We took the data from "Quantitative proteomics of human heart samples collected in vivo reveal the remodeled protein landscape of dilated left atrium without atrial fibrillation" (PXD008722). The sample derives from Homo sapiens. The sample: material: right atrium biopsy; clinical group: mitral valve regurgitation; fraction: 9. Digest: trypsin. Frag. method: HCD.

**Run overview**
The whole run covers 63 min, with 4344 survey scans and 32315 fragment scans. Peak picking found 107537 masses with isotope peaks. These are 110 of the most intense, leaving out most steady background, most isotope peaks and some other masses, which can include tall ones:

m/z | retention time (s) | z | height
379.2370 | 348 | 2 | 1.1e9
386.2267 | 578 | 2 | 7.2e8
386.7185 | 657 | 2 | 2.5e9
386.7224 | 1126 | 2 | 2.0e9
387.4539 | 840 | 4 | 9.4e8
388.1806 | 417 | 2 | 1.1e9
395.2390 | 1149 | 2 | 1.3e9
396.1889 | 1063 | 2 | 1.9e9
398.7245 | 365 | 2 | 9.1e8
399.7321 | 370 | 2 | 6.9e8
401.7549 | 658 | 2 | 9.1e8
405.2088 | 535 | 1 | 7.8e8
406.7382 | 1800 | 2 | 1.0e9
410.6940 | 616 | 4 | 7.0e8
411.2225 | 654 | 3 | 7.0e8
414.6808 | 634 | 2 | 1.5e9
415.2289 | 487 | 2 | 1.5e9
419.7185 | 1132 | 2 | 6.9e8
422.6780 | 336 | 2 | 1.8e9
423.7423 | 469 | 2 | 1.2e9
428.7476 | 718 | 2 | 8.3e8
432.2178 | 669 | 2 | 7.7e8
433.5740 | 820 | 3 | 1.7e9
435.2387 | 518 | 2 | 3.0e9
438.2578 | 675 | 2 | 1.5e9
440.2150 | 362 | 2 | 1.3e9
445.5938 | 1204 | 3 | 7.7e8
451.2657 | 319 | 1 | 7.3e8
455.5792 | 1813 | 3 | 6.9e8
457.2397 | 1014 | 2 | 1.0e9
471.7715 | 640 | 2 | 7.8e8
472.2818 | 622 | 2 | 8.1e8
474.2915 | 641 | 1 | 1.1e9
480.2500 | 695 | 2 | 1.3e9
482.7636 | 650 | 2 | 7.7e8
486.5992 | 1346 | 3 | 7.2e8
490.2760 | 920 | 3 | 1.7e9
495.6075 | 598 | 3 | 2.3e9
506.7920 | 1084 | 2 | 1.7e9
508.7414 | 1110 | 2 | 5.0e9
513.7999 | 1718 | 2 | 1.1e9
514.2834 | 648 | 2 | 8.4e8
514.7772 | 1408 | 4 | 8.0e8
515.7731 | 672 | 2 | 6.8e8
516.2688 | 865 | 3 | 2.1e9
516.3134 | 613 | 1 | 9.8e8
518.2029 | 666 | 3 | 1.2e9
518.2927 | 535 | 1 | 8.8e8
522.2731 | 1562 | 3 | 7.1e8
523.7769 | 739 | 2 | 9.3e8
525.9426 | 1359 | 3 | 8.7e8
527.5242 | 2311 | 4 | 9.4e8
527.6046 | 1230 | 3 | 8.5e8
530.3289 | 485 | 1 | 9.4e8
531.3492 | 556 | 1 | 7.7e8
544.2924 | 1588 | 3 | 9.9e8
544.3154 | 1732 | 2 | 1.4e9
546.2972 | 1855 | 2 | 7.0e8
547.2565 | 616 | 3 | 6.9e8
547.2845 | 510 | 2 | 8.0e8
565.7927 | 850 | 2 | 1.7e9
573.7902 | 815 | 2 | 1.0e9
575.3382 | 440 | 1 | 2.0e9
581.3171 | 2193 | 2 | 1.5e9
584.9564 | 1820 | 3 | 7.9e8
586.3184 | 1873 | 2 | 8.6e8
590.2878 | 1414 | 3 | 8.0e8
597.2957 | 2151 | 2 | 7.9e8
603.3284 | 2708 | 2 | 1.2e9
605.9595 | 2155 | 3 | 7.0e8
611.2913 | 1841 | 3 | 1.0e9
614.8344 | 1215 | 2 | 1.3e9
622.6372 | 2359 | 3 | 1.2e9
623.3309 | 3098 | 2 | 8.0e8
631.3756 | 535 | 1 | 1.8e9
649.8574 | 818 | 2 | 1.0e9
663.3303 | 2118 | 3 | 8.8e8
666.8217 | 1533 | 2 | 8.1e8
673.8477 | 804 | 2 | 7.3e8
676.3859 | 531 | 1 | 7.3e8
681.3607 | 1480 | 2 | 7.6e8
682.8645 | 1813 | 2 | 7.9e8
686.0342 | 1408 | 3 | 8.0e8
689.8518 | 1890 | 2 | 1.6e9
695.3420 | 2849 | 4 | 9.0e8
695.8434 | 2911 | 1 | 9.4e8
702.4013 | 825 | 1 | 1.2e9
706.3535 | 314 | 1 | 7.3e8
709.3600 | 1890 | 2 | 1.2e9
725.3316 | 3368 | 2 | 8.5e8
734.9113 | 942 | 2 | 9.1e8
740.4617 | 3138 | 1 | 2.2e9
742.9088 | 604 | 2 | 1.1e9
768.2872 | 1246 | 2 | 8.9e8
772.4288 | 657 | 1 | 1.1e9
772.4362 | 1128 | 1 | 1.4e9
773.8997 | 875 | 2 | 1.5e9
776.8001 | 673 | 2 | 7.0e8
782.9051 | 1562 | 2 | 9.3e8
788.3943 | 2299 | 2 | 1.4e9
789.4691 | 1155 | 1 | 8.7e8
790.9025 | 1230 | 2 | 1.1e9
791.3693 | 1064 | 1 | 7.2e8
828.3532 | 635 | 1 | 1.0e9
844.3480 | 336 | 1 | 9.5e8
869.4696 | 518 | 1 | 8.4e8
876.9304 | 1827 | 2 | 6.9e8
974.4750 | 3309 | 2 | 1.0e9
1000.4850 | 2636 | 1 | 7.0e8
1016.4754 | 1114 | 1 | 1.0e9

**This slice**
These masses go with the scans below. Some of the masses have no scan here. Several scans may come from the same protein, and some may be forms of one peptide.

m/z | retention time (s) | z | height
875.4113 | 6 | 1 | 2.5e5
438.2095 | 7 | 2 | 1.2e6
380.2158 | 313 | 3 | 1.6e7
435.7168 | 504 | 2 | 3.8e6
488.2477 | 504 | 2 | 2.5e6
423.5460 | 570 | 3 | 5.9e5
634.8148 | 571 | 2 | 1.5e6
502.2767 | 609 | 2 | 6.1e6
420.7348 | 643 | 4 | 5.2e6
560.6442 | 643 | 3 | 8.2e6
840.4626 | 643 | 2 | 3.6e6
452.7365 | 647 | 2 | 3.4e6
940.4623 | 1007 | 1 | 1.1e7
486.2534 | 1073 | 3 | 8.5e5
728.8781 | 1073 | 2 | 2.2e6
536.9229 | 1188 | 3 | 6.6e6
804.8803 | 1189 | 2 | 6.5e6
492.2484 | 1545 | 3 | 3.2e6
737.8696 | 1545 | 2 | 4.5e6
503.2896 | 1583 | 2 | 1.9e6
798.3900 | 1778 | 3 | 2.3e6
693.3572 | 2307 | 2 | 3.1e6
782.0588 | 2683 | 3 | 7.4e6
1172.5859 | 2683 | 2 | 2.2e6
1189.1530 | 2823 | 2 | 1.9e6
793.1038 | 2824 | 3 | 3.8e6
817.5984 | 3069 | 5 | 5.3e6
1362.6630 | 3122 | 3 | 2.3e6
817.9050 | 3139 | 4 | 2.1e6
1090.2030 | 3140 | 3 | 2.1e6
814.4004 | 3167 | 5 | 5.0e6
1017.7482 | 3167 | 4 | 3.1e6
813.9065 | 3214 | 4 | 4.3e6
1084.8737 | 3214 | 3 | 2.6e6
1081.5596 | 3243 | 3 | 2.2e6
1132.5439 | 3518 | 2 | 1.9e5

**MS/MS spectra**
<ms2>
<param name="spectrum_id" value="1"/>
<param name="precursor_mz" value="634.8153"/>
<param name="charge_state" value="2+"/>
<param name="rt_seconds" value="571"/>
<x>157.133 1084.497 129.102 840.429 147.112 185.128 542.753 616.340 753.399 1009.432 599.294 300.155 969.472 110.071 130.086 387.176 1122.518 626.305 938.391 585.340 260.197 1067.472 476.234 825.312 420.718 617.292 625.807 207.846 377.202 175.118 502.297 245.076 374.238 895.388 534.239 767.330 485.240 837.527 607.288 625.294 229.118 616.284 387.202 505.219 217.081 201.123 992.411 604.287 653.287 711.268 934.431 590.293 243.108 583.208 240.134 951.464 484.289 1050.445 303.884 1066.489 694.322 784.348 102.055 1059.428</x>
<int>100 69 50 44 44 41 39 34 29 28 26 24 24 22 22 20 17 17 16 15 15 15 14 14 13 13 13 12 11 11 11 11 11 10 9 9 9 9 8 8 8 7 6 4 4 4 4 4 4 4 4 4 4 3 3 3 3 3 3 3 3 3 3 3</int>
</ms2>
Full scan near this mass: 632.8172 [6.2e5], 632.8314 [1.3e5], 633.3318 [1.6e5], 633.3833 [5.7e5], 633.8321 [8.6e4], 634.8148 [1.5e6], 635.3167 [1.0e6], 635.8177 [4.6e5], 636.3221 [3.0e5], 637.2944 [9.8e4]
Peptide call: ALDESHNQNLK 99%
Protein: Serine/threonine-protein kinase 10 (STK10, O94804)
Identified fragments:
- y1, 147.112
- y2, 260.197
- y3, 374.238
- y4, 502.297
- y5, 616.340
- y6, 753.399
- y6^2, 377.202
- y7, 840.429
- y7^2, 420.718
- y8, 969.472
- y8^2, 485.240
- y9, 1084.497
- y9^2, 542.753
- y10^2, 599.294
- b2, 185.128
- b3, 300.155
- b6, 653.287
- b7, 767.330
- b8, 895.388
- b9, 1009.432
- b9^2, 505.219
- b10, 1122.518
- y1-18, 129.102
- y1-17, 130.086
- y4-18, 484.289
- y8-18, 951.464
- y8-18^2, 476.234
- y9-18, 1066.489
- y9-17, 1067.472
- y9-17^2, 534.239
- y10-18^2, 590.293
- b9-17, 992.411
- a2, 157.133
- a6, 625.294
- precursor-18^2, 625.807
- precursor-17^2, 626.305
- LD-28 internal, 201.123
- ES internal, 217.081
- LD internal, 229.118
- NQ internal, 243.108
- DE internal, 245.076
- Imm-E, 102.055
- Imm-H, 110.071

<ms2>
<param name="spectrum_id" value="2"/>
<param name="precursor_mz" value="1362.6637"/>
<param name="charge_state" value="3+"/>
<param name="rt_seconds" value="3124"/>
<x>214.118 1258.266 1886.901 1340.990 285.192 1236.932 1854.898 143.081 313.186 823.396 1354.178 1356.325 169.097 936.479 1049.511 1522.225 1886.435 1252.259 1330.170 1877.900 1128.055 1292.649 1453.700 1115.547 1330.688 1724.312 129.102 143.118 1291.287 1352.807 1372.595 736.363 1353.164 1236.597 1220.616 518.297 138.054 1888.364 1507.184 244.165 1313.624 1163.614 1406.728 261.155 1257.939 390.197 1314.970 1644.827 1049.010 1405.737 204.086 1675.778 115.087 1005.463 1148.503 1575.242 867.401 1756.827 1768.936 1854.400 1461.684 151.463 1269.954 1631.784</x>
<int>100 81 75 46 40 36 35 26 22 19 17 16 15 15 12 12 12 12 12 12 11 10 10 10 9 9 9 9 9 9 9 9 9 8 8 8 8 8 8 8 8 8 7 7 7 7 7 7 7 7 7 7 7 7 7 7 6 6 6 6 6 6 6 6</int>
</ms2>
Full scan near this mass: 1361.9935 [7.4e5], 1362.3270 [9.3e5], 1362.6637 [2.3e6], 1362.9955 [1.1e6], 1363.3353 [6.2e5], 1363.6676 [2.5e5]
Peptide call: AAAVPVEFQEHHLSEVQN[Deamidated]M[Oxidation]ASEEKLEQVLSSMKENK via the M+2 peak 50% / AAAVPVEFQEHHLSEVQNM[Oxidation]ASEEKLEQVLSSMKENK via the M+3 peak 20% / AAAVPVEFQ[Deamidated]EHHLSEVQNM[Oxidation]ASEEKLEQVLSSMKENK via the M+2 peak 5% / AAAVPVEFQEHHLSEVQ[Deamidated]NM[Oxidation]ASEEKLEQVLSSMKENK via the M+2 peak 5%
Protein: Isocitrate dehydrogenase [NAD] subunit beta, mitochondrial (IDH3B, O43837)
Identified fragments (first sequence):
- y2, 261.155
- y3, 390.197
- y4, 518.297
- y6, 736.363
- y7, 823.396
- y8, 936.479
- y10, 1163.614
- y11, 1292.649
- y12, 1405.737
- y18^2, 1049.010
- b2, 143.081
- b3, 214.118
- b4, 313.186
- y1-18, 129.102
- b17-18, 1854.898
- a2, 115.087
- a4, 285.192
- precursor-17^3, 1356.325
- y18^2 13C, 1049.511
- y12 13C, 1406.728

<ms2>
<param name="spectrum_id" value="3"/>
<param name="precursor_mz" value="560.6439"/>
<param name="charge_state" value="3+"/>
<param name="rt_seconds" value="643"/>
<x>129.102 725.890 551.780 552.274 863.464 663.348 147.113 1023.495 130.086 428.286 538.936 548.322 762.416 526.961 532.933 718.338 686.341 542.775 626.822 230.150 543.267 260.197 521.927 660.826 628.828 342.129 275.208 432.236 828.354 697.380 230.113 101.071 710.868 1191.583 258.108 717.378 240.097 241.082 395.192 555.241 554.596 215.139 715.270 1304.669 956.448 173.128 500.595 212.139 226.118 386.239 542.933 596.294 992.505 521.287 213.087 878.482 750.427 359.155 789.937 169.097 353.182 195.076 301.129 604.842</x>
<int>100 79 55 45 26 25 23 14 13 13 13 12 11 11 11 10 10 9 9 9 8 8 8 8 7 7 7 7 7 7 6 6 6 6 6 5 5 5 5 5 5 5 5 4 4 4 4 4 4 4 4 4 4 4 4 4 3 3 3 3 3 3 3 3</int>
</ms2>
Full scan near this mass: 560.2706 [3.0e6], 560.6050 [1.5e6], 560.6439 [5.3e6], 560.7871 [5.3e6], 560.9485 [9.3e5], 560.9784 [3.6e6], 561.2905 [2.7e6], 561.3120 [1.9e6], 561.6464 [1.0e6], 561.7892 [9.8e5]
Peptide call: TKGGQQVDRGPQPALK 90%
Protein: Protein phosphatase Slingshot homolog 3 (SSH3, Q8TE77)
Identified fragments:
- y1, 147.113
- y2, 260.197
- y4, 428.286
- y11^2, 604.842
- y13^2, 697.380
- y14^2, 725.890
- y15^2, 789.937
- y15^3, 526.961
- b2, 230.150
- b12^2, 626.822
- b14^2, 710.868
- y1-18, 129.102
- y1-17, 130.086
- y14-17^2, 717.378
- b2-18, 212.139
- Imm-Q, 101.071

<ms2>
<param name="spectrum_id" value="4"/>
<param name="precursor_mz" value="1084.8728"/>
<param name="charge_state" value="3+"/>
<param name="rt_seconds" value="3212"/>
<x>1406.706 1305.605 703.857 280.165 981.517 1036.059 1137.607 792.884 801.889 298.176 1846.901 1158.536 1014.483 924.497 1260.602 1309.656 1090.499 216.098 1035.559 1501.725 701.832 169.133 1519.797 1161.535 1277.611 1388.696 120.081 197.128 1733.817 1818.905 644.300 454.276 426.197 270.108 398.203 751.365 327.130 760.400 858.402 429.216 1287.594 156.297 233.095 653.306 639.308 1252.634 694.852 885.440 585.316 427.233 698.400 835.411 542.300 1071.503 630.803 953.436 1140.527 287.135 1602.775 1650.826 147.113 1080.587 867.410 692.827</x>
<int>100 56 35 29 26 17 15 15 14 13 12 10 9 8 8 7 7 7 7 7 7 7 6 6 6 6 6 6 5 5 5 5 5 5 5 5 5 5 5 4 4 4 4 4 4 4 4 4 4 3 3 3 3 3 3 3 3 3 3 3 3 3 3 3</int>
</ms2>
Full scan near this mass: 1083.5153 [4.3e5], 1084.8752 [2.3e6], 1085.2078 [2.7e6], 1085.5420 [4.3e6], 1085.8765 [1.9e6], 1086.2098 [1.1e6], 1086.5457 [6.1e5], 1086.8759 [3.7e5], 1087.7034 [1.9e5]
Peptide call: SQAEDVRVEGSFPVTMLPGDGVGPELMHAVK 99%
Protein: Isocitrate dehydrogenase [NAD] subunit beta, mitochondrial (IDH3B, O43837)
Identified fragments:
- y1, 147.113
- y4, 454.276
- y5, 585.316
- y6, 698.400
- y8, 924.497
- y9, 981.517
- y10, 1080.587
- y11, 1137.607
- y12, 1252.634
- y13, 1309.656
- y14, 1406.706
- y14^2, 703.857
- y15, 1519.797
- y15^2, 760.400
- y16, 1650.826
- b2, 216.098
- b3, 287.135
- b8, 885.440
- b9, 1014.483
- b10, 1071.503
- b11, 1158.536
- b12, 1305.605
- b12^2, 653.306
- b13^2, 701.832
- b14, 1501.725
- b14^2, 751.365
- b15, 1602.775
- b15^2, 801.889
- b16, 1733.817
- b16^2, 867.410
- b17, 1846.901
- y14-18, 1388.696
- y14-18^2, 694.852
- b3-17, 270.108
- b11-18, 1140.527
- b12-18, 1287.594
- b12-18^2, 644.300
- b13-18^2, 692.827
- b15-18^2, 792.884
- b16-18^2, 858.402
- a12, 1277.611
- a17, 1818.905
- PV-28 internal, 169.133
- PV internal, 197.128
- TM internal, 233.095
- PVT-18 internal, 280.165
- PVT internal, 298.176
- PGDG internal, 327.130
- PGDGV internal, 426.197
- PVTM internal, 429.216
- PVTML internal, 542.300
- Imm-F, 120.081

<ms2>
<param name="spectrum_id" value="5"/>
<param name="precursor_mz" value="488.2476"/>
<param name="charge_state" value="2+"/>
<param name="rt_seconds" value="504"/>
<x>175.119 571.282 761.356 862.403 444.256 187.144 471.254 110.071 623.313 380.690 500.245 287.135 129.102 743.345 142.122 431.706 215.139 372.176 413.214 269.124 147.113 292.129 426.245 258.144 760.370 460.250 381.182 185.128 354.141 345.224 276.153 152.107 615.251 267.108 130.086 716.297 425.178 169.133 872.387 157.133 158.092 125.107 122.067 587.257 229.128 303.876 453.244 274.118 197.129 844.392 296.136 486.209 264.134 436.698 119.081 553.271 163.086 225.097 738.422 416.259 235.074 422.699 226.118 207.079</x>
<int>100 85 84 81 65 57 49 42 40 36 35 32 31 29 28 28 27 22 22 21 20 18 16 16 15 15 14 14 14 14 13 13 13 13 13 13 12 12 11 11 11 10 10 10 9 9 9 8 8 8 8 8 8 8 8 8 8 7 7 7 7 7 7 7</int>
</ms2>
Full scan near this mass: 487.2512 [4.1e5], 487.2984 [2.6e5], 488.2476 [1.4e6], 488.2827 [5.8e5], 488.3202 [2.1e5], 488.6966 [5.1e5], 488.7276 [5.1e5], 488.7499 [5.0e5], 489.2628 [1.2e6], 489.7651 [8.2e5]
Peptide call: LTW[Trp->Kynurenin]ASHEK 90%
Protein: Protein S100-A9 (S100A9, P06702)
Identified fragments:
- y1, 147.113
- y2, 276.153
- y3, 413.214
- y4, 500.245
- y5, 571.282
- y6, 761.356
- y6^2, 381.182
- y7, 862.403
- y7^2, 431.706
- b2, 215.139
- y1-18, 129.102
- y1-17, 130.086
- y2-18, 258.144
- y5-18, 553.271
- y6-18, 743.345
- y6-18^2, 372.176
- y7-18, 844.392
- y7-18^2, 422.699
- b2-18, 197.129
- a2, 187.144
- SH internal, 225.097
- TW[Trp->Kynurenin]-28 internal, 264.134
- HE internal, 267.108
- TW[Trp->Kynurenin]-18 internal, 274.118
- TW[Trp->Kynurenin] internal, 292.129
- ASH internal, 296.136
- SHE internal, 354.141
- ASHE internal, 425.178
- W[Trp->Kynurenin]ASH internal, 486.209
- Imm-H, 110.071

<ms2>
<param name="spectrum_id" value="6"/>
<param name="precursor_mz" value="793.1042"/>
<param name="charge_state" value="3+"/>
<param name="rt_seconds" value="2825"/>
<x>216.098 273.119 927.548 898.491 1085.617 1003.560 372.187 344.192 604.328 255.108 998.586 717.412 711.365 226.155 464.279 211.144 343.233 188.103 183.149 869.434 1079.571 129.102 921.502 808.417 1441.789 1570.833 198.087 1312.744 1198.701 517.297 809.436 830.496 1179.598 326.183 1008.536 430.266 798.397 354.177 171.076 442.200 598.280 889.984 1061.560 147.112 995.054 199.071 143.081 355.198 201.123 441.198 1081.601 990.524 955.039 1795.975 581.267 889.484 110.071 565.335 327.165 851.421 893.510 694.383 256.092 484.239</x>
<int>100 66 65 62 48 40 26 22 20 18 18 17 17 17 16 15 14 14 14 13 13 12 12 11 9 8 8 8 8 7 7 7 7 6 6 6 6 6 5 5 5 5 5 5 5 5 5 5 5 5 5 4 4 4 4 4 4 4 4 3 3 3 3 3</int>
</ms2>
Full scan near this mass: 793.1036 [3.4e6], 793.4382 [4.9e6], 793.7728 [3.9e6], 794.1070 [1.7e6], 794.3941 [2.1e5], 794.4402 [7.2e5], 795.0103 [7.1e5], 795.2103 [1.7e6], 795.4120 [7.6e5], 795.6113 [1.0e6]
Peptide call: NTGVPLPKEENISAPLISSSPVK 99%
Protein: Isoform 4 of FERM domain-containing protein 3 (FRMD3, A2A2Y4-4)
Identified fragments:
- y1, 147.112
- y3, 343.233
- y4, 430.266
- y5, 517.297
- y6, 604.328
- y7, 717.412
- y8, 830.496
- y9, 927.548
- y9^2, 464.279
- y10, 998.586
- y11, 1085.617
- y12, 1198.701
- y13, 1312.744
- y14, 1441.789
- y15, 1570.833
- y17, 1795.975
- y17^2, 898.491
- y18^2, 955.039
- y19^2, 1003.560
- y21^2, 1081.601
- b2, 216.098
- b3, 273.119
- b4, 372.187
- b11, 1179.598
- y1-18, 129.102
- y17-18^2, 889.484
- y17-17^2, 889.984
- y19-17^2, 995.054
- b2-18, 198.087
- b2-17, 199.071
- b3-18, 255.108
- b3-17, 256.092
- b4-18, 354.177
- a2, 188.103
- a4, 344.192
- PL-28 internal, 183.149
- IS internal, 201.123
- PL internal, 211.144
- PK internal, 226.155
- PKE internal, 355.198
- PKEE internal, 484.239
- PLPKE internal, 565.335
- PKEEN internal, 598.280
- PKEENI internal, 711.365

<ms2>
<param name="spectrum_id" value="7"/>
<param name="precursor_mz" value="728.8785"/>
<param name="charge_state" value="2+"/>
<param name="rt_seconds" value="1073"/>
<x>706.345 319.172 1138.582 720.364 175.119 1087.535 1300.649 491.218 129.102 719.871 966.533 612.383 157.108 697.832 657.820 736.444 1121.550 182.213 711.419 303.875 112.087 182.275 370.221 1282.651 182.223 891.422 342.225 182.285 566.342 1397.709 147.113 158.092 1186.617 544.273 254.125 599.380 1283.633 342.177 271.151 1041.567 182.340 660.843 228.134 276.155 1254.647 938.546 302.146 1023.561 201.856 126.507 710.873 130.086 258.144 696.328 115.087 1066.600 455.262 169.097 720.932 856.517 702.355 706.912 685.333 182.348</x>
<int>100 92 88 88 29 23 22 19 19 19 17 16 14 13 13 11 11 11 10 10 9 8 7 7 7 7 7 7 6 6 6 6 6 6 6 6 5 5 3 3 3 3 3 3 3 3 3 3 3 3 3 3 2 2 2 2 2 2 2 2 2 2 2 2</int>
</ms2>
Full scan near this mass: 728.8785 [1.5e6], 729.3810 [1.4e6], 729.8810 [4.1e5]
Peptide call: RNVPVGITEGDGSR 99%
Protein: Arf-GAP with SH3 domain, ANK repeat and PH domain-containing protein 3 (ASAP3, Q8TDY4)
Identified fragments:
- y1, 175.119
- y3, 319.172
- y5, 491.218
- y9, 891.422
- y11, 1087.535
- y11^2, 544.273
- y12, 1186.617
- y13, 1300.649
- b2, 271.151
- b3, 370.221
- b5, 566.342
- b7, 736.444
- b9, 966.533
- b10, 1023.561
- b11, 1138.582
- b13, 1282.651
- y1-18, 157.108
- y1-17, 158.092
- y3-17, 302.146
- y13-17, 1283.633
- b2-17, 254.125
- b11-17, 1121.550
- a3, 342.225
- a9, 938.546
- a13, 1254.647
- precursor-18^2, 719.871
- precursor-17^2, 720.364
- Imm-R-17, 112.087

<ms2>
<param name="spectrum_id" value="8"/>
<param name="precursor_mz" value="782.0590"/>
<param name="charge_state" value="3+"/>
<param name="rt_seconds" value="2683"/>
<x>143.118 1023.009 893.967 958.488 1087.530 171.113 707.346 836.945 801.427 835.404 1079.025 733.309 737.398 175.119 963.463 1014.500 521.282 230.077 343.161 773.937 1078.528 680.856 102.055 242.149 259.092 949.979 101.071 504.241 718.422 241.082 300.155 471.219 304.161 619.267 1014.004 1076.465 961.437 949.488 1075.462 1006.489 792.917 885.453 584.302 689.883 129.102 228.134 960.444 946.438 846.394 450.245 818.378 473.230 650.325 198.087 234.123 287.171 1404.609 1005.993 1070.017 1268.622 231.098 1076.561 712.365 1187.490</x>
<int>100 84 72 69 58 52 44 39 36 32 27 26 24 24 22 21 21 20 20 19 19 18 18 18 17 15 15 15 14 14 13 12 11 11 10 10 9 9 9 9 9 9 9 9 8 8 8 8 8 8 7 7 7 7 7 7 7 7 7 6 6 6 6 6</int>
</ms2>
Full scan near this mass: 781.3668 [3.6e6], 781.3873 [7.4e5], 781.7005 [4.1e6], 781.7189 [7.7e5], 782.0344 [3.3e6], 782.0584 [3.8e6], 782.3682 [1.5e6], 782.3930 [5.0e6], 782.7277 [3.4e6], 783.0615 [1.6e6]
Peptide call: GLEEENAQLRGALQQGEAFQR 99%
Protein: Pre-B-cell leukemia transcription factor-interacting protein 1 (PBXIP1, Q96AQ6)
Identified fragments:
- y1, 175.119
- y3, 450.245
- y4, 521.282
- y5, 650.325
- y6, 707.346
- y7, 835.404
- y8, 963.463
- y12^2, 680.856
- y13^2, 737.398
- y14^2, 801.427
- y15^2, 836.945
- y16^2, 893.967
- y17^2, 958.488
- y18^2, 1023.009
- y19^2, 1087.530
- b2, 171.113
- b3, 300.155
- b12, 1268.622
- y7-17, 818.378
- y8-17, 946.438
- y8-18^2, 473.230
- y14-17^2, 792.917
- y16-17^2, 885.453
- y17-18^2, 949.488
- y17-17^2, 949.979
- y18-18^2, 1014.004
- y18-17^2, 1014.500
- y19-18^2, 1078.528
- y19-17^2, 1079.025
- a2, 143.118
- EE-28 internal, 231.098
- EE-18 internal, 241.082
- QL internal, 242.149
- EE internal, 259.092
- Imm-Q, 101.071
- Imm-E, 102.055
Probably mixed in: NDLQLQVQAEQDNLNDAEER (3+), giving b2 230.077, y2 304.161, b3 343.161, b4 471.219, y4 504.241, b5 584.302, y5 619.267, b6 712.365, y6 733.309, y7 846.394, y9 1075.462

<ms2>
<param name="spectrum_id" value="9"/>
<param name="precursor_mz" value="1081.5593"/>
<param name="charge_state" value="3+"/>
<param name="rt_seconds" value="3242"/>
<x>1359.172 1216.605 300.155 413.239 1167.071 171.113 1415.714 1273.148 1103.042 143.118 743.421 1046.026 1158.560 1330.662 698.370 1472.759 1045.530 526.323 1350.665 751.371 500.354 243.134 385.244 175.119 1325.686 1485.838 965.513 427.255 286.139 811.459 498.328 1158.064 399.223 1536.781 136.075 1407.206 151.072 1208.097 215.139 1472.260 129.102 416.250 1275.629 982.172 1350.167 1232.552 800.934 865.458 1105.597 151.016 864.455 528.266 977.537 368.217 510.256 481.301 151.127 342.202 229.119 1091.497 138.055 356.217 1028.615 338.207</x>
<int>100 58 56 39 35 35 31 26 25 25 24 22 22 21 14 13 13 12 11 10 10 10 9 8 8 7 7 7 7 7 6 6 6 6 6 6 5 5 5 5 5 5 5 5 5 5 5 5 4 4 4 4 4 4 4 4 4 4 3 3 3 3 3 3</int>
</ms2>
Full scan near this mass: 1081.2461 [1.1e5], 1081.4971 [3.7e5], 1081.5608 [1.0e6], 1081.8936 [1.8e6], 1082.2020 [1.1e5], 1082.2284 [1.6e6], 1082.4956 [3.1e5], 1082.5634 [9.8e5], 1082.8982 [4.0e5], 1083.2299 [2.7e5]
Peptide call: AVELLGDIVQN[Deamidated]C[Carbamidomethyl]SLEDSQIEKERDVILR 98%
Protein: Cytochrome b-c1 complex subunit 1, mitochondrial (UQCRC1, P31930)
Identified fragments:
- y1, 175.119
- y4, 500.354
- y8, 1028.615
- y12, 1485.838
- y12^2, 743.421
- y13^2, 800.934
- y14^2, 865.458
- y16^2, 965.513
- y17^2, 1045.530
- y18^2, 1103.042
- y19^2, 1167.071
- y20^2, 1216.605
- y21^2, 1273.148
- y22^2, 1330.662
- y23^2, 1359.172
- y24^2, 1415.714
- y25^2, 1472.260
- y26^2, 1536.781
- b2, 171.113
- b3, 300.155
- b4, 413.239
- b5, 526.323
- b7, 698.370
- b8, 811.459
- y19-18^2, 1158.064
- y19-17^2, 1158.560
- y20-17^2, 1208.097
- y23-18^2, 1350.167
- y23-17^2, 1350.665
- y24-17^2, 1407.206
- a2, 143.118
- a4, 385.244
- a5, 498.328
- EL-28 internal, 215.139
- VE internal, 229.119
- EL internal, 243.134
- LGD internal, 286.139
- ELL-18 internal, 338.207
- VEL internal, 342.202
- ELL internal, 356.217
- LLGD internal, 399.223
- y17^2 13C, 1046.026
- y25^2 13C, 1472.759

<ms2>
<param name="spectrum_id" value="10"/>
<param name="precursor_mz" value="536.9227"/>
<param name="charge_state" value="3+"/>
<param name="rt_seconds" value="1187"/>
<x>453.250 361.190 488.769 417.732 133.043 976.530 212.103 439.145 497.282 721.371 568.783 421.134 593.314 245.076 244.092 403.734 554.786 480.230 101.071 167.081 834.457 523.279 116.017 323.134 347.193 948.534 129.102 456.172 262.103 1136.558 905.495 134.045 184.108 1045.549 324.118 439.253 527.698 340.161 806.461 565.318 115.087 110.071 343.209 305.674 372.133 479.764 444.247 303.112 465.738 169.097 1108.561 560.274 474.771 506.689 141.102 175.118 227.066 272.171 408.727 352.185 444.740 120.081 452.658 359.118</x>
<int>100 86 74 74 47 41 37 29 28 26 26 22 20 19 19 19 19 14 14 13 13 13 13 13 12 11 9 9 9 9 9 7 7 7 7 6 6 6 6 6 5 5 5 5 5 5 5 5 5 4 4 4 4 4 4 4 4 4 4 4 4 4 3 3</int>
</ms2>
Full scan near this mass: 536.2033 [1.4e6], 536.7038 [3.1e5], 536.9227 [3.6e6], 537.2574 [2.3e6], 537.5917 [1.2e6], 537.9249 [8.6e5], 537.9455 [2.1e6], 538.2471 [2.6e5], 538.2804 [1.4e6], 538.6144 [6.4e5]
Peptide call: ERGHLQIAAC[Carbamidomethyl]PNQD 99%
Protein: Superoxide dismutase [Mn], mitochondrial (SOD2, P04179)
Identified fragments:
- y1, 134.045
- y2, 262.103
- b4, 480.230
- b5, 593.314
- b6, 721.371
- b6^2, 361.190
- b7, 834.457
- b7^2, 417.732
- b8, 905.495
- b8^2, 453.250
- b9, 976.530
- b9^2, 488.769
- b10, 1136.558
- b10^2, 568.783
- y2-18, 244.092
- y2-17, 245.076
- y3-17, 359.118
- y4-17, 456.172
- b6-18^2, 352.185
- b7-18^2, 408.727
- b8-18^2, 444.247
- b8-17^2, 444.740
- b9-18^2, 479.764
- b10-17^2, 560.274
- a5, 565.318
- a7, 806.461
- a9, 948.534
- a10, 1108.561
- PN-28 internal, 184.108
- PN internal, 212.103
- AAC[Carbamidomethyl] internal, 303.112
- PNQ internal, 340.161
- C[Carbamidomethyl]PN internal, 372.133
- Imm-Q, 101.071
- Imm-H, 110.071
- Imm-C(cam), 133.043

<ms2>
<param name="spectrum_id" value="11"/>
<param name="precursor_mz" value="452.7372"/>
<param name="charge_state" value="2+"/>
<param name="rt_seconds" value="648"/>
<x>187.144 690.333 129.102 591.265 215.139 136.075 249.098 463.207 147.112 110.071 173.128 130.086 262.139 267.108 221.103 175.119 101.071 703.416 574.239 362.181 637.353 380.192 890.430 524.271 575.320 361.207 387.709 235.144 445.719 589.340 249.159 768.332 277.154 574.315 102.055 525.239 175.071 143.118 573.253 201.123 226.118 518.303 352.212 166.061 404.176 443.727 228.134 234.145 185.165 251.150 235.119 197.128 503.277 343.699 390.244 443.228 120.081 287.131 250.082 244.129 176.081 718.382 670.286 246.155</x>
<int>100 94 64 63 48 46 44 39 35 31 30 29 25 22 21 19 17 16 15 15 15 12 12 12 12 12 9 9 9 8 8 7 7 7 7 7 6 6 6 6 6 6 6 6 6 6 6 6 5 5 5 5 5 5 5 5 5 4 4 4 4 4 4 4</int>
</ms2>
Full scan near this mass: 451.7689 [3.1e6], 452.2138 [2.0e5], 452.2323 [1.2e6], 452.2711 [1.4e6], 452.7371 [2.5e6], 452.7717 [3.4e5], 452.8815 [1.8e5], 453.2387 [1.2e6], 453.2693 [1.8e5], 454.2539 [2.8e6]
Peptide call: TLVQGC[Carbamidomethyl]AR 99%
Protein: Arf-GAP with SH3 domain, ANK repeat and PH domain-containing protein 3 (ASAP3, Q8TDY4)
Identified fragments:
- y1, 175.119
- y2, 246.155
- y4, 463.207
- y5, 591.265
- y6, 690.333
- b2, 215.139
- y5-17, 574.239
- b2-18, 197.128
- a2, 187.144
- precursor-18^2, 443.727
- Imm-Q, 101.071

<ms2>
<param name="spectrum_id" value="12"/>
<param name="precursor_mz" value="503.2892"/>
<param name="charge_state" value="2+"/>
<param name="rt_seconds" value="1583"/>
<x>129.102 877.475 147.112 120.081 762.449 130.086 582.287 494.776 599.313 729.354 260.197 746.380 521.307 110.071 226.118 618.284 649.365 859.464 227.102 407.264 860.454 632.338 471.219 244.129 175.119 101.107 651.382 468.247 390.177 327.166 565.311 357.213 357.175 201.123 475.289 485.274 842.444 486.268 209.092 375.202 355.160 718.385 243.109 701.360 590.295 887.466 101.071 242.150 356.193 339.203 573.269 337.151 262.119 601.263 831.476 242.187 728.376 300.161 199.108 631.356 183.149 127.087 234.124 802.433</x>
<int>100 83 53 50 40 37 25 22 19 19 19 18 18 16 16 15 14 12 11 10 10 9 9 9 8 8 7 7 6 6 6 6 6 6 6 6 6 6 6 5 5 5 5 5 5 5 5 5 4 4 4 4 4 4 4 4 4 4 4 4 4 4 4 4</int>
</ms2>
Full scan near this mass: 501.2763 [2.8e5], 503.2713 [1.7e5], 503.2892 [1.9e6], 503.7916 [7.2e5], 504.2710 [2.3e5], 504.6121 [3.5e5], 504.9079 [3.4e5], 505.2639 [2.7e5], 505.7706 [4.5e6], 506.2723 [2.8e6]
Peptide call: KDLQNFLK 99%
Protein: Protein S100-A9 (S100A9, P06702)
Identified fragments:
- y1, 147.112
- y2, 260.197
- y3, 407.264
- y4, 521.307
- y5, 649.365
- y6, 762.449
- y7, 877.475
- b2, 244.129
- b3, 357.213
- b4, 485.274
- b5, 599.313
- b5^2, 300.161
- b6, 746.380
- b7, 859.464
- y1-18, 129.102
- y1-17, 130.086
- y2-18, 242.187
- y5-17, 632.338
- y7-17, 860.454
- b2-18, 226.118
- b2-17, 227.102
- b3-18, 339.203
- b4-17, 468.247
- b5-17, 582.287
- b6-18, 728.376
- b6-17, 729.354
- b7-17, 842.444
- a1, 101.107
- a6, 718.385
- a7, 831.476
- precursor-17^2, 494.776
- NF-28 internal, 234.124
- LQ internal, 242.150
- QN internal, 243.109
- NF internal, 262.119
- LQN internal, 356.193
- DLQ internal, 357.175
- NFL internal, 375.202
- QNF internal, 390.177
- DLQN internal, 471.219
- Imm-Q, 101.071
- Imm-F, 120.081

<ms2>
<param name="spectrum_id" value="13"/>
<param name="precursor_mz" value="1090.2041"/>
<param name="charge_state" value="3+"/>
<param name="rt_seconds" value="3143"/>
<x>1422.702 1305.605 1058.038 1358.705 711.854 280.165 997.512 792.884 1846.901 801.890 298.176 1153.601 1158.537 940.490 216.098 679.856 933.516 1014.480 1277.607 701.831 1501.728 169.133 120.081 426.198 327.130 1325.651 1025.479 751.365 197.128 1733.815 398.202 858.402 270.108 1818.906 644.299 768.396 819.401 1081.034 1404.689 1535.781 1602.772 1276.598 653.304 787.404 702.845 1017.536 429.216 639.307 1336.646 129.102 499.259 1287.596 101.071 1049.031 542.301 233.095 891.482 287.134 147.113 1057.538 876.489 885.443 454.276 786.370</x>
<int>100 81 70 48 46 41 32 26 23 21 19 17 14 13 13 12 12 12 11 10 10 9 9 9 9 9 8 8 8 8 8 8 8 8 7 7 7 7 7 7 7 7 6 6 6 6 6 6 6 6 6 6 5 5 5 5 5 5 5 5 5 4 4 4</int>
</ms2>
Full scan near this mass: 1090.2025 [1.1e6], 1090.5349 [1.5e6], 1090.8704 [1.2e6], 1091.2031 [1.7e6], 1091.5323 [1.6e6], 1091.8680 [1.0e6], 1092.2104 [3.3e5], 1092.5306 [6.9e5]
Against scan 4, the neutral mass is about 15.99 Da heavier. The peaks in common include that scan's b14, b14^2, b15, b15^2, b16, b17, y1 and y4. Shifted by that mass: scan 4's y8 to 940.490, y9 to 997.512, y11 to 1153.601, y13 to 1325.651, y14 to 1422.702.
Peptide call: SQAEDVRVEGSFPVTMLPGDGVGPELM[Oxidation]HAVK 99%
Protein: Isocitrate dehydrogenase [NAD] subunit beta, mitochondrial (IDH3B, O43837)
Identified fragments:
- y1, 147.113
- y4, 454.276
- y8, 940.490
- y9, 997.512
- y9^2, 499.259
- y11, 1153.601
- y13, 1325.651
- y14, 1422.702
- y14^2, 711.854
- y15, 1535.781
- y15^2, 768.396
- b2, 216.098
- b3, 287.134
- b7, 786.370
- b8, 885.443
- b9, 1014.480
- b11, 1158.537
- b12, 1305.605
- b12^2, 653.304
- b13^2, 701.831
- b14, 1501.728
- b14^2, 751.365
- b15, 1602.772
- b15^2, 801.890
- b16, 1733.815
- b17, 1846.901
- y1-18, 129.102
- y8-64, 876.489
- y9-64, 933.516
- y14-64, 1358.705
- y14-18, 1404.689
- y14-64^2, 679.856
- y14-18^2, 702.845
- b3-17, 270.108
- b12-18, 1287.596
- b12-18^2, 644.299
- b15-18^2, 792.884
- b16-18^2, 858.402
- a12, 1277.607
- a17, 1818.906
- PV-28 internal, 169.133
- PV internal, 197.128
- TM internal, 233.095
- PVT-18 internal, 280.165
- PVT internal, 298.176
- PGDG internal, 327.130
- PGDGV internal, 426.198
- PVTM internal, 429.216
- PVTML internal, 542.301
- Imm-Q, 101.071
- Imm-F, 120.081

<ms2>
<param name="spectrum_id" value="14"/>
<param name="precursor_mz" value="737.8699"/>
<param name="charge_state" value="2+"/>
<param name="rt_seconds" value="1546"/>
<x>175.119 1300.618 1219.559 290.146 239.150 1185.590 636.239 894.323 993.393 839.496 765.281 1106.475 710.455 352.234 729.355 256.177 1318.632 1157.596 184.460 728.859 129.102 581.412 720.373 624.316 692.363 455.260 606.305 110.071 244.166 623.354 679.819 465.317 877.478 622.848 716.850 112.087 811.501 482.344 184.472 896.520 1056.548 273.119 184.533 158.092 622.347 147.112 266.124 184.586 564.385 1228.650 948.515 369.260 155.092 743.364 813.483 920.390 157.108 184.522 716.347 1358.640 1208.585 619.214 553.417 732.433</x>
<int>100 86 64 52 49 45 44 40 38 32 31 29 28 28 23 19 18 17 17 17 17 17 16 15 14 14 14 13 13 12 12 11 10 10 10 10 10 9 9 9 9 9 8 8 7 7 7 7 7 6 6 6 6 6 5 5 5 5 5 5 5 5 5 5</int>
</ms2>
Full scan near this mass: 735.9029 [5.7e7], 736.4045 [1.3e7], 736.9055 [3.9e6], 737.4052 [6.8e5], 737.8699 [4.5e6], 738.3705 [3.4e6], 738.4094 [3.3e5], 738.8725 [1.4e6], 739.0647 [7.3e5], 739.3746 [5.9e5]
Peptide call: VRLLVEEGC[Carbamidomethyl]EDR 99%
Protein: N-acetyltaurine hydrolase (PTER, Q96BW5)
Identified fragments:
- y1, 175.119
- y2, 290.146
- y5, 636.239
- y6, 765.281
- y7, 894.323
- y8, 993.393
- y9, 1106.475
- y10, 1219.559
- b2, 256.177
- b3, 369.260
- b4, 482.344
- b5, 581.412
- b6, 710.455
- b7, 839.496
- b8, 896.520
- b9, 1056.548
- b10, 1185.590
- b11, 1300.618
- y1-18, 157.108
- y1-17, 158.092
- y2-17, 273.119
- y5-17, 619.214
- y11-17, 1358.640
- y11-17^2, 679.819
- b2-17, 239.150
- b3-17, 352.234
- b4-17, 465.317
- b5-17, 564.385
- a5, 553.417
- a7, 811.501
- a10, 1157.596
- precursor-18^2, 728.859
- precursor-17^2, 729.355
- Imm-R-17, 112.087

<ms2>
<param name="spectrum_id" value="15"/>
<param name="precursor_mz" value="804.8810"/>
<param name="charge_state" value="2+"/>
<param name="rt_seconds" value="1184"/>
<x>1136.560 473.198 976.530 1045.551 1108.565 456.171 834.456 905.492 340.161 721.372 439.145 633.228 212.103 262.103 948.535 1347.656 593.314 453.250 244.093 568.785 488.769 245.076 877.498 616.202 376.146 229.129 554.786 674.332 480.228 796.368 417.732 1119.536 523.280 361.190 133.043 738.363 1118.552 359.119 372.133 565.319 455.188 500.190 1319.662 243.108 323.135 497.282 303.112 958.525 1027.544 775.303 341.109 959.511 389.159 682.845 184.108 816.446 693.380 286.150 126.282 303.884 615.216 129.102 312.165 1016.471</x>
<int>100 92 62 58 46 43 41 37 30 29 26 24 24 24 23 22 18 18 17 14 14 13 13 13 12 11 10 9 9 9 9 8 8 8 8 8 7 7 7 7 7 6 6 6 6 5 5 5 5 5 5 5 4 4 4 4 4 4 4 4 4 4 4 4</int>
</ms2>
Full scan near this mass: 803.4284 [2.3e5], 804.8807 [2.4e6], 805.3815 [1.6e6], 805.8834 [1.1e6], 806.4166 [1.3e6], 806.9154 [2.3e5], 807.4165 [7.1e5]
The same neutral mass as scan 10, in a different charge state and at about the same time. The peaks in common include that scan's b7^2, b8, b8^2, b9, b9^2, b10, b10^2 and y2.
Peptide call: ERGHLQIAAC[Carbamidomethyl]PNQD 99%
Protein: Superoxide dismutase [Mn], mitochondrial (SOD2, P04179)
Identified fragments:
- y2, 262.103
- y3, 376.146
- y4, 473.198
- y5, 633.228
- y7, 775.303
- b2, 286.150
- b4, 480.228
- b5, 593.314
- b6, 721.372
- b7, 834.456
- b7^2, 417.732
- b8, 905.492
- b8^2, 453.250
- b9, 976.530
- b9^2, 488.769
- b10, 1136.560
- b10^2, 568.785
- b12, 1347.656
- b12^2, 674.332
- b13^2, 738.363
- y2-18, 244.093
- y2-17, 245.076
- y3-17, 359.119
- y4-18, 455.188
- y4-17, 456.171
- y5-18, 615.216
- y5-17, 616.202
- b7-18, 816.446
- b9-18, 958.525
- b9-17, 959.511
- b10-18, 1118.552
- b10-17, 1119.536
- a5, 565.319
- a6, 693.380
- a8, 877.498
- a9, 948.535
- a10, 1108.565
- a12, 1319.662
- precursor-17^2, 796.368
- PN-28 internal, 184.108
- PN internal, 212.103
- NQ internal, 243.108
- AAC[Carbamidomethyl] internal, 303.112
- PNQ internal, 340.161
- C[Carbamidomethyl]PN internal, 372.133
- C[Carbamidomethyl]PNQ internal, 500.190
- Imm-C(cam), 133.043

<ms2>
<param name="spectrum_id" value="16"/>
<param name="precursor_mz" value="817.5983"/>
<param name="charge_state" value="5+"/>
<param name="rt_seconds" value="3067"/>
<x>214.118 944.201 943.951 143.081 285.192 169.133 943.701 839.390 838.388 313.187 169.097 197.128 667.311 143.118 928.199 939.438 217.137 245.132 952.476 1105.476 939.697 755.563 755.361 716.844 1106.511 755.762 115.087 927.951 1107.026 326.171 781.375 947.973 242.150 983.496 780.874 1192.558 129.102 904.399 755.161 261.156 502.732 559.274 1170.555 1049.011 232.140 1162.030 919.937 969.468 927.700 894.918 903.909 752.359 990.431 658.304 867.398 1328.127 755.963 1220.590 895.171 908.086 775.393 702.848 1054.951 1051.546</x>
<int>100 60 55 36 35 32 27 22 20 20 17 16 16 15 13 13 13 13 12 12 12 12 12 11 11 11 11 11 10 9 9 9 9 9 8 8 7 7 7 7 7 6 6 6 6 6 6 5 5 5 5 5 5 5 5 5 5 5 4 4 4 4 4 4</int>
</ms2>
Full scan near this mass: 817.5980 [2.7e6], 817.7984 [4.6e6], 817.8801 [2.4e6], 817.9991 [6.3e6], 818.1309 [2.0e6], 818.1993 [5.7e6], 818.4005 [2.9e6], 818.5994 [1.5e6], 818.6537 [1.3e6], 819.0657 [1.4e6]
Peptide call: AAAVPVEFQEHHLSEVQN[Deamidated]MASEEKLEQVLSSM[Oxidation]KENK 65% / AAAVPVEFQEHHLSEVQ[Deamidated]NMASEEKLEQVLSSM[Oxidation]KENK 20%
Protein: Isocitrate dehydrogenase [NAD] subunit beta, mitochondrial (IDH3B, O43837)
Identified fragments (first sequence):
- y2, 261.156
- y6, 752.359
- y7, 839.390
- y8, 952.476
- y9, 1051.546
- y16^2, 947.973
- y17^2, 983.496
- y18^2, 1049.011
- y20^2, 1170.555
- y23^2, 1328.127
- y30^3, 1192.558
- b2, 143.081
- b3, 214.118
- b4, 313.187
- y1-18, 129.102
- y7-64, 775.393
- y12-17^2, 702.848
- b17-18^2, 927.951
- a2, 115.087
- a4, 285.192
- AAV internal, 242.150
- PVE internal, 326.171

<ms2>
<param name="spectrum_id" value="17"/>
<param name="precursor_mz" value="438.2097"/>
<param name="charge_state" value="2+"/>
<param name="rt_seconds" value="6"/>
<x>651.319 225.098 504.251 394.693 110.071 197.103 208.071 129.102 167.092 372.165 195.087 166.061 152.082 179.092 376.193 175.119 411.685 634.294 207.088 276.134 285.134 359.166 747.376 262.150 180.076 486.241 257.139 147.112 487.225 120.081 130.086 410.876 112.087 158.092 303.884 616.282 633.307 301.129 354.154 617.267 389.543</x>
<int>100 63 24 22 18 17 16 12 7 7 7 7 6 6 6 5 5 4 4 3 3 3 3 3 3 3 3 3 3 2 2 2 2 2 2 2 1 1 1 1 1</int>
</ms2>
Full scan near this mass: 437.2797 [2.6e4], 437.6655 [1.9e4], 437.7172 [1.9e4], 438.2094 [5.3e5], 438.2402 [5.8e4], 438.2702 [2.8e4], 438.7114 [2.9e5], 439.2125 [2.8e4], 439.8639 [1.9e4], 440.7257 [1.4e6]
Peptide call: SHFQNSR 99%
Protein: Pre-B-cell leukemia transcription factor-interacting protein 1 (PBXIP1, Q96AQ6)
Identified fragments:
- y1, 175.119
- y2, 262.150
- y3, 376.193
- y4, 504.251
- y5, 651.319
- y6^2, 394.693
- b2, 225.098
- b3, 372.165
- y1-17, 158.092
- y3-17, 359.166
- y4-18, 486.241
- y4-17, 487.225
- y5-18, 633.307
- y5-17, 634.294
- b2-18, 207.088
- b3-18, 354.154
- a2, 197.103
- HF-28 internal, 257.139
- FQ internal, 276.134
- HF internal, 285.134
- Imm-H, 110.071
- Imm-R-17, 112.087
- Imm-F, 120.081

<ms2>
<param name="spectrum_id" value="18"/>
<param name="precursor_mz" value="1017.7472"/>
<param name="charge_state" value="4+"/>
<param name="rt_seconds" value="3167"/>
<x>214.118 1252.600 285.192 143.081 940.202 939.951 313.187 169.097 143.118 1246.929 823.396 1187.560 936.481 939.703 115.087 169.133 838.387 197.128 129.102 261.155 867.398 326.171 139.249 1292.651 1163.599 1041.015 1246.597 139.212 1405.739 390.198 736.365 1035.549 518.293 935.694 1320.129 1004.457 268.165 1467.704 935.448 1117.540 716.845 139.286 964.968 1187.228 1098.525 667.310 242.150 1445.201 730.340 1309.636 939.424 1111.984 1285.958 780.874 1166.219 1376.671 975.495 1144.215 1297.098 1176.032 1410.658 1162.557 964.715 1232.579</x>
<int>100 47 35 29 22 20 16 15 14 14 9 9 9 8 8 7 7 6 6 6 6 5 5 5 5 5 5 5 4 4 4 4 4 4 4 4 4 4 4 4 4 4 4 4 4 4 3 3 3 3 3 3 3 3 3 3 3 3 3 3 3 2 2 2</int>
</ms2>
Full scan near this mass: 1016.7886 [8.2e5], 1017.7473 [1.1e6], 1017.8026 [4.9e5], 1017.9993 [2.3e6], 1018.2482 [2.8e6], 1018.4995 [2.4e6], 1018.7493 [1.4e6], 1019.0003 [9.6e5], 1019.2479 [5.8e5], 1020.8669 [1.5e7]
Peptide call: AAAVPVEFQEHHLSEVQN[Deamidated]MASEEKLEQVLSSMKENK 90% / AAAVPVEFQEHHLSEVQ[Deamidated]NMASEEKLEQVLSSMKENK 10%
Protein: Isocitrate dehydrogenase [NAD] subunit beta, mitochondrial (IDH3B, O43837)
Identified fragments (first sequence):
- y2, 261.155
- y3, 390.198
- y4, 518.293
- y6, 736.365
- y7, 823.396
- y8, 936.481
- y9, 1035.549
- y10, 1163.599
- y11, 1292.651
- y12, 1405.739
- y17^2, 975.495
- y18^2, 1041.015
- y19^2, 1098.525
- y20^2, 1162.557
- y23^2, 1320.129
- y24^2, 1376.671
- y25^2, 1445.201
- y29^3, 1144.215
- y30^3, 1187.228
- y32^3, 1252.600
- b2, 143.081
- b3, 214.118
- b4, 313.187
- y1-18, 129.102
- a2, 115.087
- a4, 285.192
- VP-28 internal, 169.133
- VP internal, 197.128
- AAV internal, 242.150
- AVP internal, 268.165
- PVE internal, 326.171
- PVEFQE internal, 730.340
- y30^3 13C, 1187.560

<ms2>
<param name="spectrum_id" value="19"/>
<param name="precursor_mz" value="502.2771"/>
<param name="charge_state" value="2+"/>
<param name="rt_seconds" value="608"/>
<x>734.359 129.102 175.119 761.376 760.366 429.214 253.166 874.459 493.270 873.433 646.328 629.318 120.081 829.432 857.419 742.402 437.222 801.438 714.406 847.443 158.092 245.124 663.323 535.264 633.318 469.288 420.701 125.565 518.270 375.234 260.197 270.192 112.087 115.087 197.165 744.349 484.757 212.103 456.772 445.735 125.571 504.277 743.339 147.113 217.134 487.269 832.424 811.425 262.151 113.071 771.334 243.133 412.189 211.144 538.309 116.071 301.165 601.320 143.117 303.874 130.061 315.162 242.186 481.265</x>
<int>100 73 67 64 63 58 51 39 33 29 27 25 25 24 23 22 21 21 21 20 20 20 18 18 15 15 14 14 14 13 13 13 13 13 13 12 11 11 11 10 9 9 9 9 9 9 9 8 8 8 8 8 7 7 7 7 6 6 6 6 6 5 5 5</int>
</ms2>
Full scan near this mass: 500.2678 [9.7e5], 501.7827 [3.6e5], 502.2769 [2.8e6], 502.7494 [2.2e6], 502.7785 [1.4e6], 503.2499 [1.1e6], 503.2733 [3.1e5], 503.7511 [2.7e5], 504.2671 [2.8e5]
Peptide call: LRAQC[Carbamidomethyl]LSR 99%
Protein: Calcyphosin (CAPS, Q13938)
Identified fragments:
- y1, 175.119
- y2, 262.151
- y3, 375.234
- y4, 535.264
- y5, 663.323
- y6, 734.359
- y7^2, 445.735
- b2, 270.192
- b4, 469.288
- b5, 629.318
- b5^2, 315.162
- b6, 742.402
- b7, 829.432
- y1-17, 158.092
- y2-17, 245.124
- y7-17, 873.433
- y7-17^2, 437.222
- b2-17, 253.166
- b7-18, 811.425
- a5, 601.320
- a6, 714.406
- a7, 801.438
- precursor-18^2, 493.270
- Imm-R-17, 112.087
Probably mixed in: FPNQNQTR (2+), giving y4 518.270, y5 646.328, y6 760.366, y7 857.419

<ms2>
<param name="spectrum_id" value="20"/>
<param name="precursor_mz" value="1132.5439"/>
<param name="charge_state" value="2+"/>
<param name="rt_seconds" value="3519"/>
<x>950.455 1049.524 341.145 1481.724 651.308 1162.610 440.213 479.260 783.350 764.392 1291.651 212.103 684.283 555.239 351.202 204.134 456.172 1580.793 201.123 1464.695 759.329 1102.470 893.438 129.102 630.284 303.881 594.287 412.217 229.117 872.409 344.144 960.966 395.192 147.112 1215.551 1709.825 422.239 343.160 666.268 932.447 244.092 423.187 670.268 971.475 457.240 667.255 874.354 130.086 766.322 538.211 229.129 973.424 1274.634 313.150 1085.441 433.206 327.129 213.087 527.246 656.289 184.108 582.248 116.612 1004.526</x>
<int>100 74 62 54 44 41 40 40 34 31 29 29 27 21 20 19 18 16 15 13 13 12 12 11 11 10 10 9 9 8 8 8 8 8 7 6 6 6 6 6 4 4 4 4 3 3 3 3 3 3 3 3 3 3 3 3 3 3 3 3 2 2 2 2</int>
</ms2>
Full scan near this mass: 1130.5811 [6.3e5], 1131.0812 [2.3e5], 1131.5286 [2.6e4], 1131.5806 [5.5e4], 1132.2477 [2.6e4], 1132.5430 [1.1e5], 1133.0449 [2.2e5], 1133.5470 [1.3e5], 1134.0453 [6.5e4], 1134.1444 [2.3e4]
Peptide call: DLDPNEVW[Trp->Kynurenin]EIVGELGDGAFGK 90%
Protein: Serine/threonine-protein kinase 10 (STK10, O94804)
Identified fragments:
- y1, 147.112
- y2, 204.134
- y3, 351.202
- y4, 422.239
- y5, 479.260
- y6, 594.287
- y7, 651.308
- y8, 764.392
- y9, 893.438
- y10, 950.455
- y11, 1049.524
- y12, 1162.610
- y13, 1291.651
- y14, 1481.724
- y15, 1580.793
- y16, 1709.825
- y18^2, 960.966
- b2, 229.117
- b3, 344.144
- b5, 555.239
- b6, 684.283
- b7, 783.350
- b8, 973.424
- b9, 1102.470
- b10, 1215.551
- y1-18, 129.102
- y1-17, 130.086
- y10-18, 932.447
- y13-17, 1274.634
- y14-17, 1464.695
- b4-18, 423.187
- b5-17, 538.211
- b6-18, 666.268
- b6-17, 667.255
- b7-17, 766.322
- b9-17, 1085.441
- a2, 201.123
- a5, 527.246
- a6, 656.289
- PN-28 internal, 184.108
- PN internal, 212.103
- DP internal, 213.087
- NE internal, 244.092
- DPN internal, 327.129
- PNE internal, 341.145
- NEV internal, 343.160
- W[Trp->Kynurenin]EI internal, 433.206
- LDPN internal, 440.213
- DPNE internal, 456.172
- PNEVW[Trp->Kynurenin] internal, 630.284
- PNEVW[Trp->Kynurenin]E internal, 759.329

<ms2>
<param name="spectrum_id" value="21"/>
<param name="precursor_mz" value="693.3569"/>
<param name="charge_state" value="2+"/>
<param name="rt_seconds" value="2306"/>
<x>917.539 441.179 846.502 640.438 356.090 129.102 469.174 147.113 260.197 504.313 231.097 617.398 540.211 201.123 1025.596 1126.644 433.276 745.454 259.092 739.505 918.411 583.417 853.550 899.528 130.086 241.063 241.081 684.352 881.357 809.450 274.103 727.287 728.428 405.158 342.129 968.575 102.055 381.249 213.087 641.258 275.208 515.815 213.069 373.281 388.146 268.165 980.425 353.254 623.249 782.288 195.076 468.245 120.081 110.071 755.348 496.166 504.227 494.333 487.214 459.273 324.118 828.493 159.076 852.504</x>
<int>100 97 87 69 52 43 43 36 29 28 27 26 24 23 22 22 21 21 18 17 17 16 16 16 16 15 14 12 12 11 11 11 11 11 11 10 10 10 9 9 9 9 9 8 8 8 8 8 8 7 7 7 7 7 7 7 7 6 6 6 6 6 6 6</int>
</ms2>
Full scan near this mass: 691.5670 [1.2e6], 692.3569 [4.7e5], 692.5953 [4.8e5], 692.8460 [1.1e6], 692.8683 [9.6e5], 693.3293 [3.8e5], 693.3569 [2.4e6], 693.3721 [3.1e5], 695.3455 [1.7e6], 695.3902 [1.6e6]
Peptide call: C[Pyro-carbamidomethyl]PDIATQLAGTKK 75%
Protein: Glutathione synthetase (GSS, P48637), if the peptide is right
Identified fragments:
- y1, 147.113
- y2, 275.208
- y4, 433.276
- y5, 504.313
- y6, 617.398
- y7, 745.454
- y8, 846.502
- y9, 917.539
- y9^2, 459.273
- y10^2, 515.815
- b2, 241.063
- b3, 356.090
- b4, 469.174
- b5, 540.211
- b6, 641.258
- y1-18, 129.102
- y1-17, 130.086
- y7-17, 728.428
- y8-18, 828.493
- y9-18, 899.528
- b6-18, 623.249
- a2, 213.069
- a4, 441.179
- precursor-18^2, 684.352
- GT internal, 159.076
- PD internal, 213.087

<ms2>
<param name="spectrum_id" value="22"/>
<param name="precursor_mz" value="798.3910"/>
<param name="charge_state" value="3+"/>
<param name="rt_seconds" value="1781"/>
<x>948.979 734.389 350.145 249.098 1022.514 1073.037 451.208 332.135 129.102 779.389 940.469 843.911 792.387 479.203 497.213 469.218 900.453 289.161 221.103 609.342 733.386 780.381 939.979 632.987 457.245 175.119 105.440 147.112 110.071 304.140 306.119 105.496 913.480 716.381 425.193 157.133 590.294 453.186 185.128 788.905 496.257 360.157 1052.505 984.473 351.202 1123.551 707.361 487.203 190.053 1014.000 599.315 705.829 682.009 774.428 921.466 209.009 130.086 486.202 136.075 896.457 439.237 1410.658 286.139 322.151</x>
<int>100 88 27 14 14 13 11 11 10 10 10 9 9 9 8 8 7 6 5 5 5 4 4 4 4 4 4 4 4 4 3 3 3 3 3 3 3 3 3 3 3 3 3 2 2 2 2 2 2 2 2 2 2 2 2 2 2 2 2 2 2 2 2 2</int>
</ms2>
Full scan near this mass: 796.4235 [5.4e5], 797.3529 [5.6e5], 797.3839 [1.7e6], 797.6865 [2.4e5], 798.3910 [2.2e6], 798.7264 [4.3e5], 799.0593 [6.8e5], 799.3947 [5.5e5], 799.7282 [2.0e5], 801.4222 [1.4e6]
Peptide call: [Gln->pyro-Glu]-QHTFPLESYKHEPERLENR 99%
Protein: 5'-AMP-activated protein kinase subunit gamma-2 (PRKAG2, Q9UGJ0)
Identified fragments:
- y1, 175.119
- y2, 289.161
- y7, 913.480
- y7^2, 457.245
- y9^2, 590.294
- y12^2, 779.389
- y13^2, 843.911
- y14^2, 900.453
- y15^2, 948.979
- y16^2, 1022.514
- y16^3, 682.009
- y17^2, 1073.037
- b2, 249.098
- b3, 350.145
- b4, 497.213
- y7-17, 896.457
- y15-18^2, 939.979
- y15-17^2, 940.469
- y16-17^2, 1014.000
- b3-18, 332.135
- b4-18, 479.203
- a2, 221.103
- a3, 322.151
- a4, 469.218
- precursor-18^3, 792.387
- Imm-H, 110.071
- Imm-Y, 136.075

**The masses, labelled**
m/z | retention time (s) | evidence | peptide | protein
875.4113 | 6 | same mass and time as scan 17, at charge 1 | SHFQNSR | PBXIP1
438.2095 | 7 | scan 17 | SHFQNSR | PBXIP1
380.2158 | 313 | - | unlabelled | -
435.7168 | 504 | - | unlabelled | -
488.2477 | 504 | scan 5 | LTW[Trp->Kynurenin]ASHEK | S100A9
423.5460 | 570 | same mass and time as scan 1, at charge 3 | ALDESHNQNLK | STK10
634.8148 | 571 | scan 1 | ALDESHNQNLK | STK10
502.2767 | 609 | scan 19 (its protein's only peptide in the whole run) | LRAQC[Carbamidomethyl]LSR | CAPS (rests on one peptide)
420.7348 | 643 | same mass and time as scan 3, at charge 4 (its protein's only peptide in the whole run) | TKGGQQVDRGPQPALK | SSH3 (rests on one peptide)
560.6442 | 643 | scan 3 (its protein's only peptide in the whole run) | TKGGQQVDRGPQPALK | SSH3 (rests on one peptide)
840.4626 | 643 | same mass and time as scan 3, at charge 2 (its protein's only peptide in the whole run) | TKGGQQVDRGPQPALK | SSH3 (rests on one peptide)
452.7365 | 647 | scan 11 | TLVQGC[Carbamidomethyl]AR | ASAP3
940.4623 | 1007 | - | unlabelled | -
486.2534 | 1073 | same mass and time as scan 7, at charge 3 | RNVPVGITEGDGSR | ASAP3
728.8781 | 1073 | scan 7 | RNVPVGITEGDGSR | ASAP3
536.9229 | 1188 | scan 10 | ERGHLQIAAC[Carbamidomethyl]PNQD | SOD2
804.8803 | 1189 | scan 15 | ERGHLQIAAC[Carbamidomethyl]PNQD | SOD2
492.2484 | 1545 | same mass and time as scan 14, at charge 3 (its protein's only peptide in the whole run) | VRLLVEEGC[Carbamidomethyl]EDR | PTER (rests on one peptide)
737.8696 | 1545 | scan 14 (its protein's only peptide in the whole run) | VRLLVEEGC[Carbamidomethyl]EDR | PTER (rests on one peptide)
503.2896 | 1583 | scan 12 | KDLQNFLK | S100A9
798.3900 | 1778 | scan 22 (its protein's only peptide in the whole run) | [Gln->pyro-Glu]-QHTFPLESYKHEPERLENR | PRKAG2 (rests on one peptide)
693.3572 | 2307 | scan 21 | C[Pyro-carbamidomethyl]PDIATQLAGTKK (uncertain) | GSS, if the peptide is right
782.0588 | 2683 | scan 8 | GLEEENAQLRGALQQGEAFQR | PBXIP1
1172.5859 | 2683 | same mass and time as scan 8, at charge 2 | GLEEENAQLRGALQQGEAFQR | PBXIP1
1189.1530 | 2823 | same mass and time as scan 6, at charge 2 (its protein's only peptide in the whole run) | NTGVPLPKEENISAPLISSSPVK | FRMD3 (rests on one peptide)
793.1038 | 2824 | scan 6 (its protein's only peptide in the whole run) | NTGVPLPKEENISAPLISSSPVK | FRMD3 (rests on one peptide)
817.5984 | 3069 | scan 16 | AAAVPVEFQEHHLSEVQN[Deamidated]MASEEKLEQVLSSM[Oxidation]KENK (site uncertain) | IDH3B
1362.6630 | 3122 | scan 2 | AAAVPVEFQEHHLSEVQN[Deamidated]M[Oxidation]ASEEKLEQVLSSMKENK via the M+2 peak (uncertain) | IDH3B
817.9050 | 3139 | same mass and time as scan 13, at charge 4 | SQAEDVRVEGSFPVTMLPGDGVGPELM[Oxidation]HAVK | IDH3B
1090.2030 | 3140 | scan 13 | SQAEDVRVEGSFPVTMLPGDGVGPELM[Oxidation]HAVK | IDH3B
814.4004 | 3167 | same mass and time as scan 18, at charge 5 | AAAVPVEFQEHHLSEVQN[Deamidated]MASEEKLEQVLSSMKENK (site uncertain) | IDH3B
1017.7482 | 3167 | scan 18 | AAAVPVEFQEHHLSEVQN[Deamidated]MASEEKLEQVLSSMKENK (site uncertain) | IDH3B
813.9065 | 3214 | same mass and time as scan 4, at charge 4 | SQAEDVRVEGSFPVTMLPGDGVGPELMHAVK | IDH3B
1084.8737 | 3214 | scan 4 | SQAEDVRVEGSFPVTMLPGDGVGPELMHAVK | IDH3B
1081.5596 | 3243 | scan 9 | AVELLGDIVQN[Deamidated]C[Carbamidomethyl]SLEDSQIEKERDVILR | UQCRC1
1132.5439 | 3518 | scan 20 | DLDPNEVW[Trp->Kynurenin]EIVGELGDGAFGK | STK10

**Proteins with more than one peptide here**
- Scans 1 and 20: 2 peptides of Serine/threonine-protein kinase 10 (STK10, O94804). These scans cover residues 29-49 and 901-911 of its 968 residues.
- Scans 2, 4, 13, 16 and 18: 2 peptides of Isocitrate dehydrogenase [NAD] subunit beta, mitochondrial (IDH3B, O43837). These scans cover residues 38-68 and 73-108 of its 385 residues.
- Scans 5 and 12: 2 peptides of Protein S100-A9 (S100A9, P06702). These scans cover residues 43-50 and 86-93 of its 114 residues.
- Scans 7 and 11: 2 peptides of Arf-GAP with SH3 domain, ANK repeat and PH domain-containing protein 3 (ASAP3, Q8TDY4). These scans cover residues 763-770 and 876-889 of its 903 residues.
- Scans 8 and 17: 2 peptides of Pre-B-cell leukemia transcription factor-interacting protein 1 (PBXIP1, Q96AQ6). These scans cover residues 305-325 and 464-470 of its 731 residues.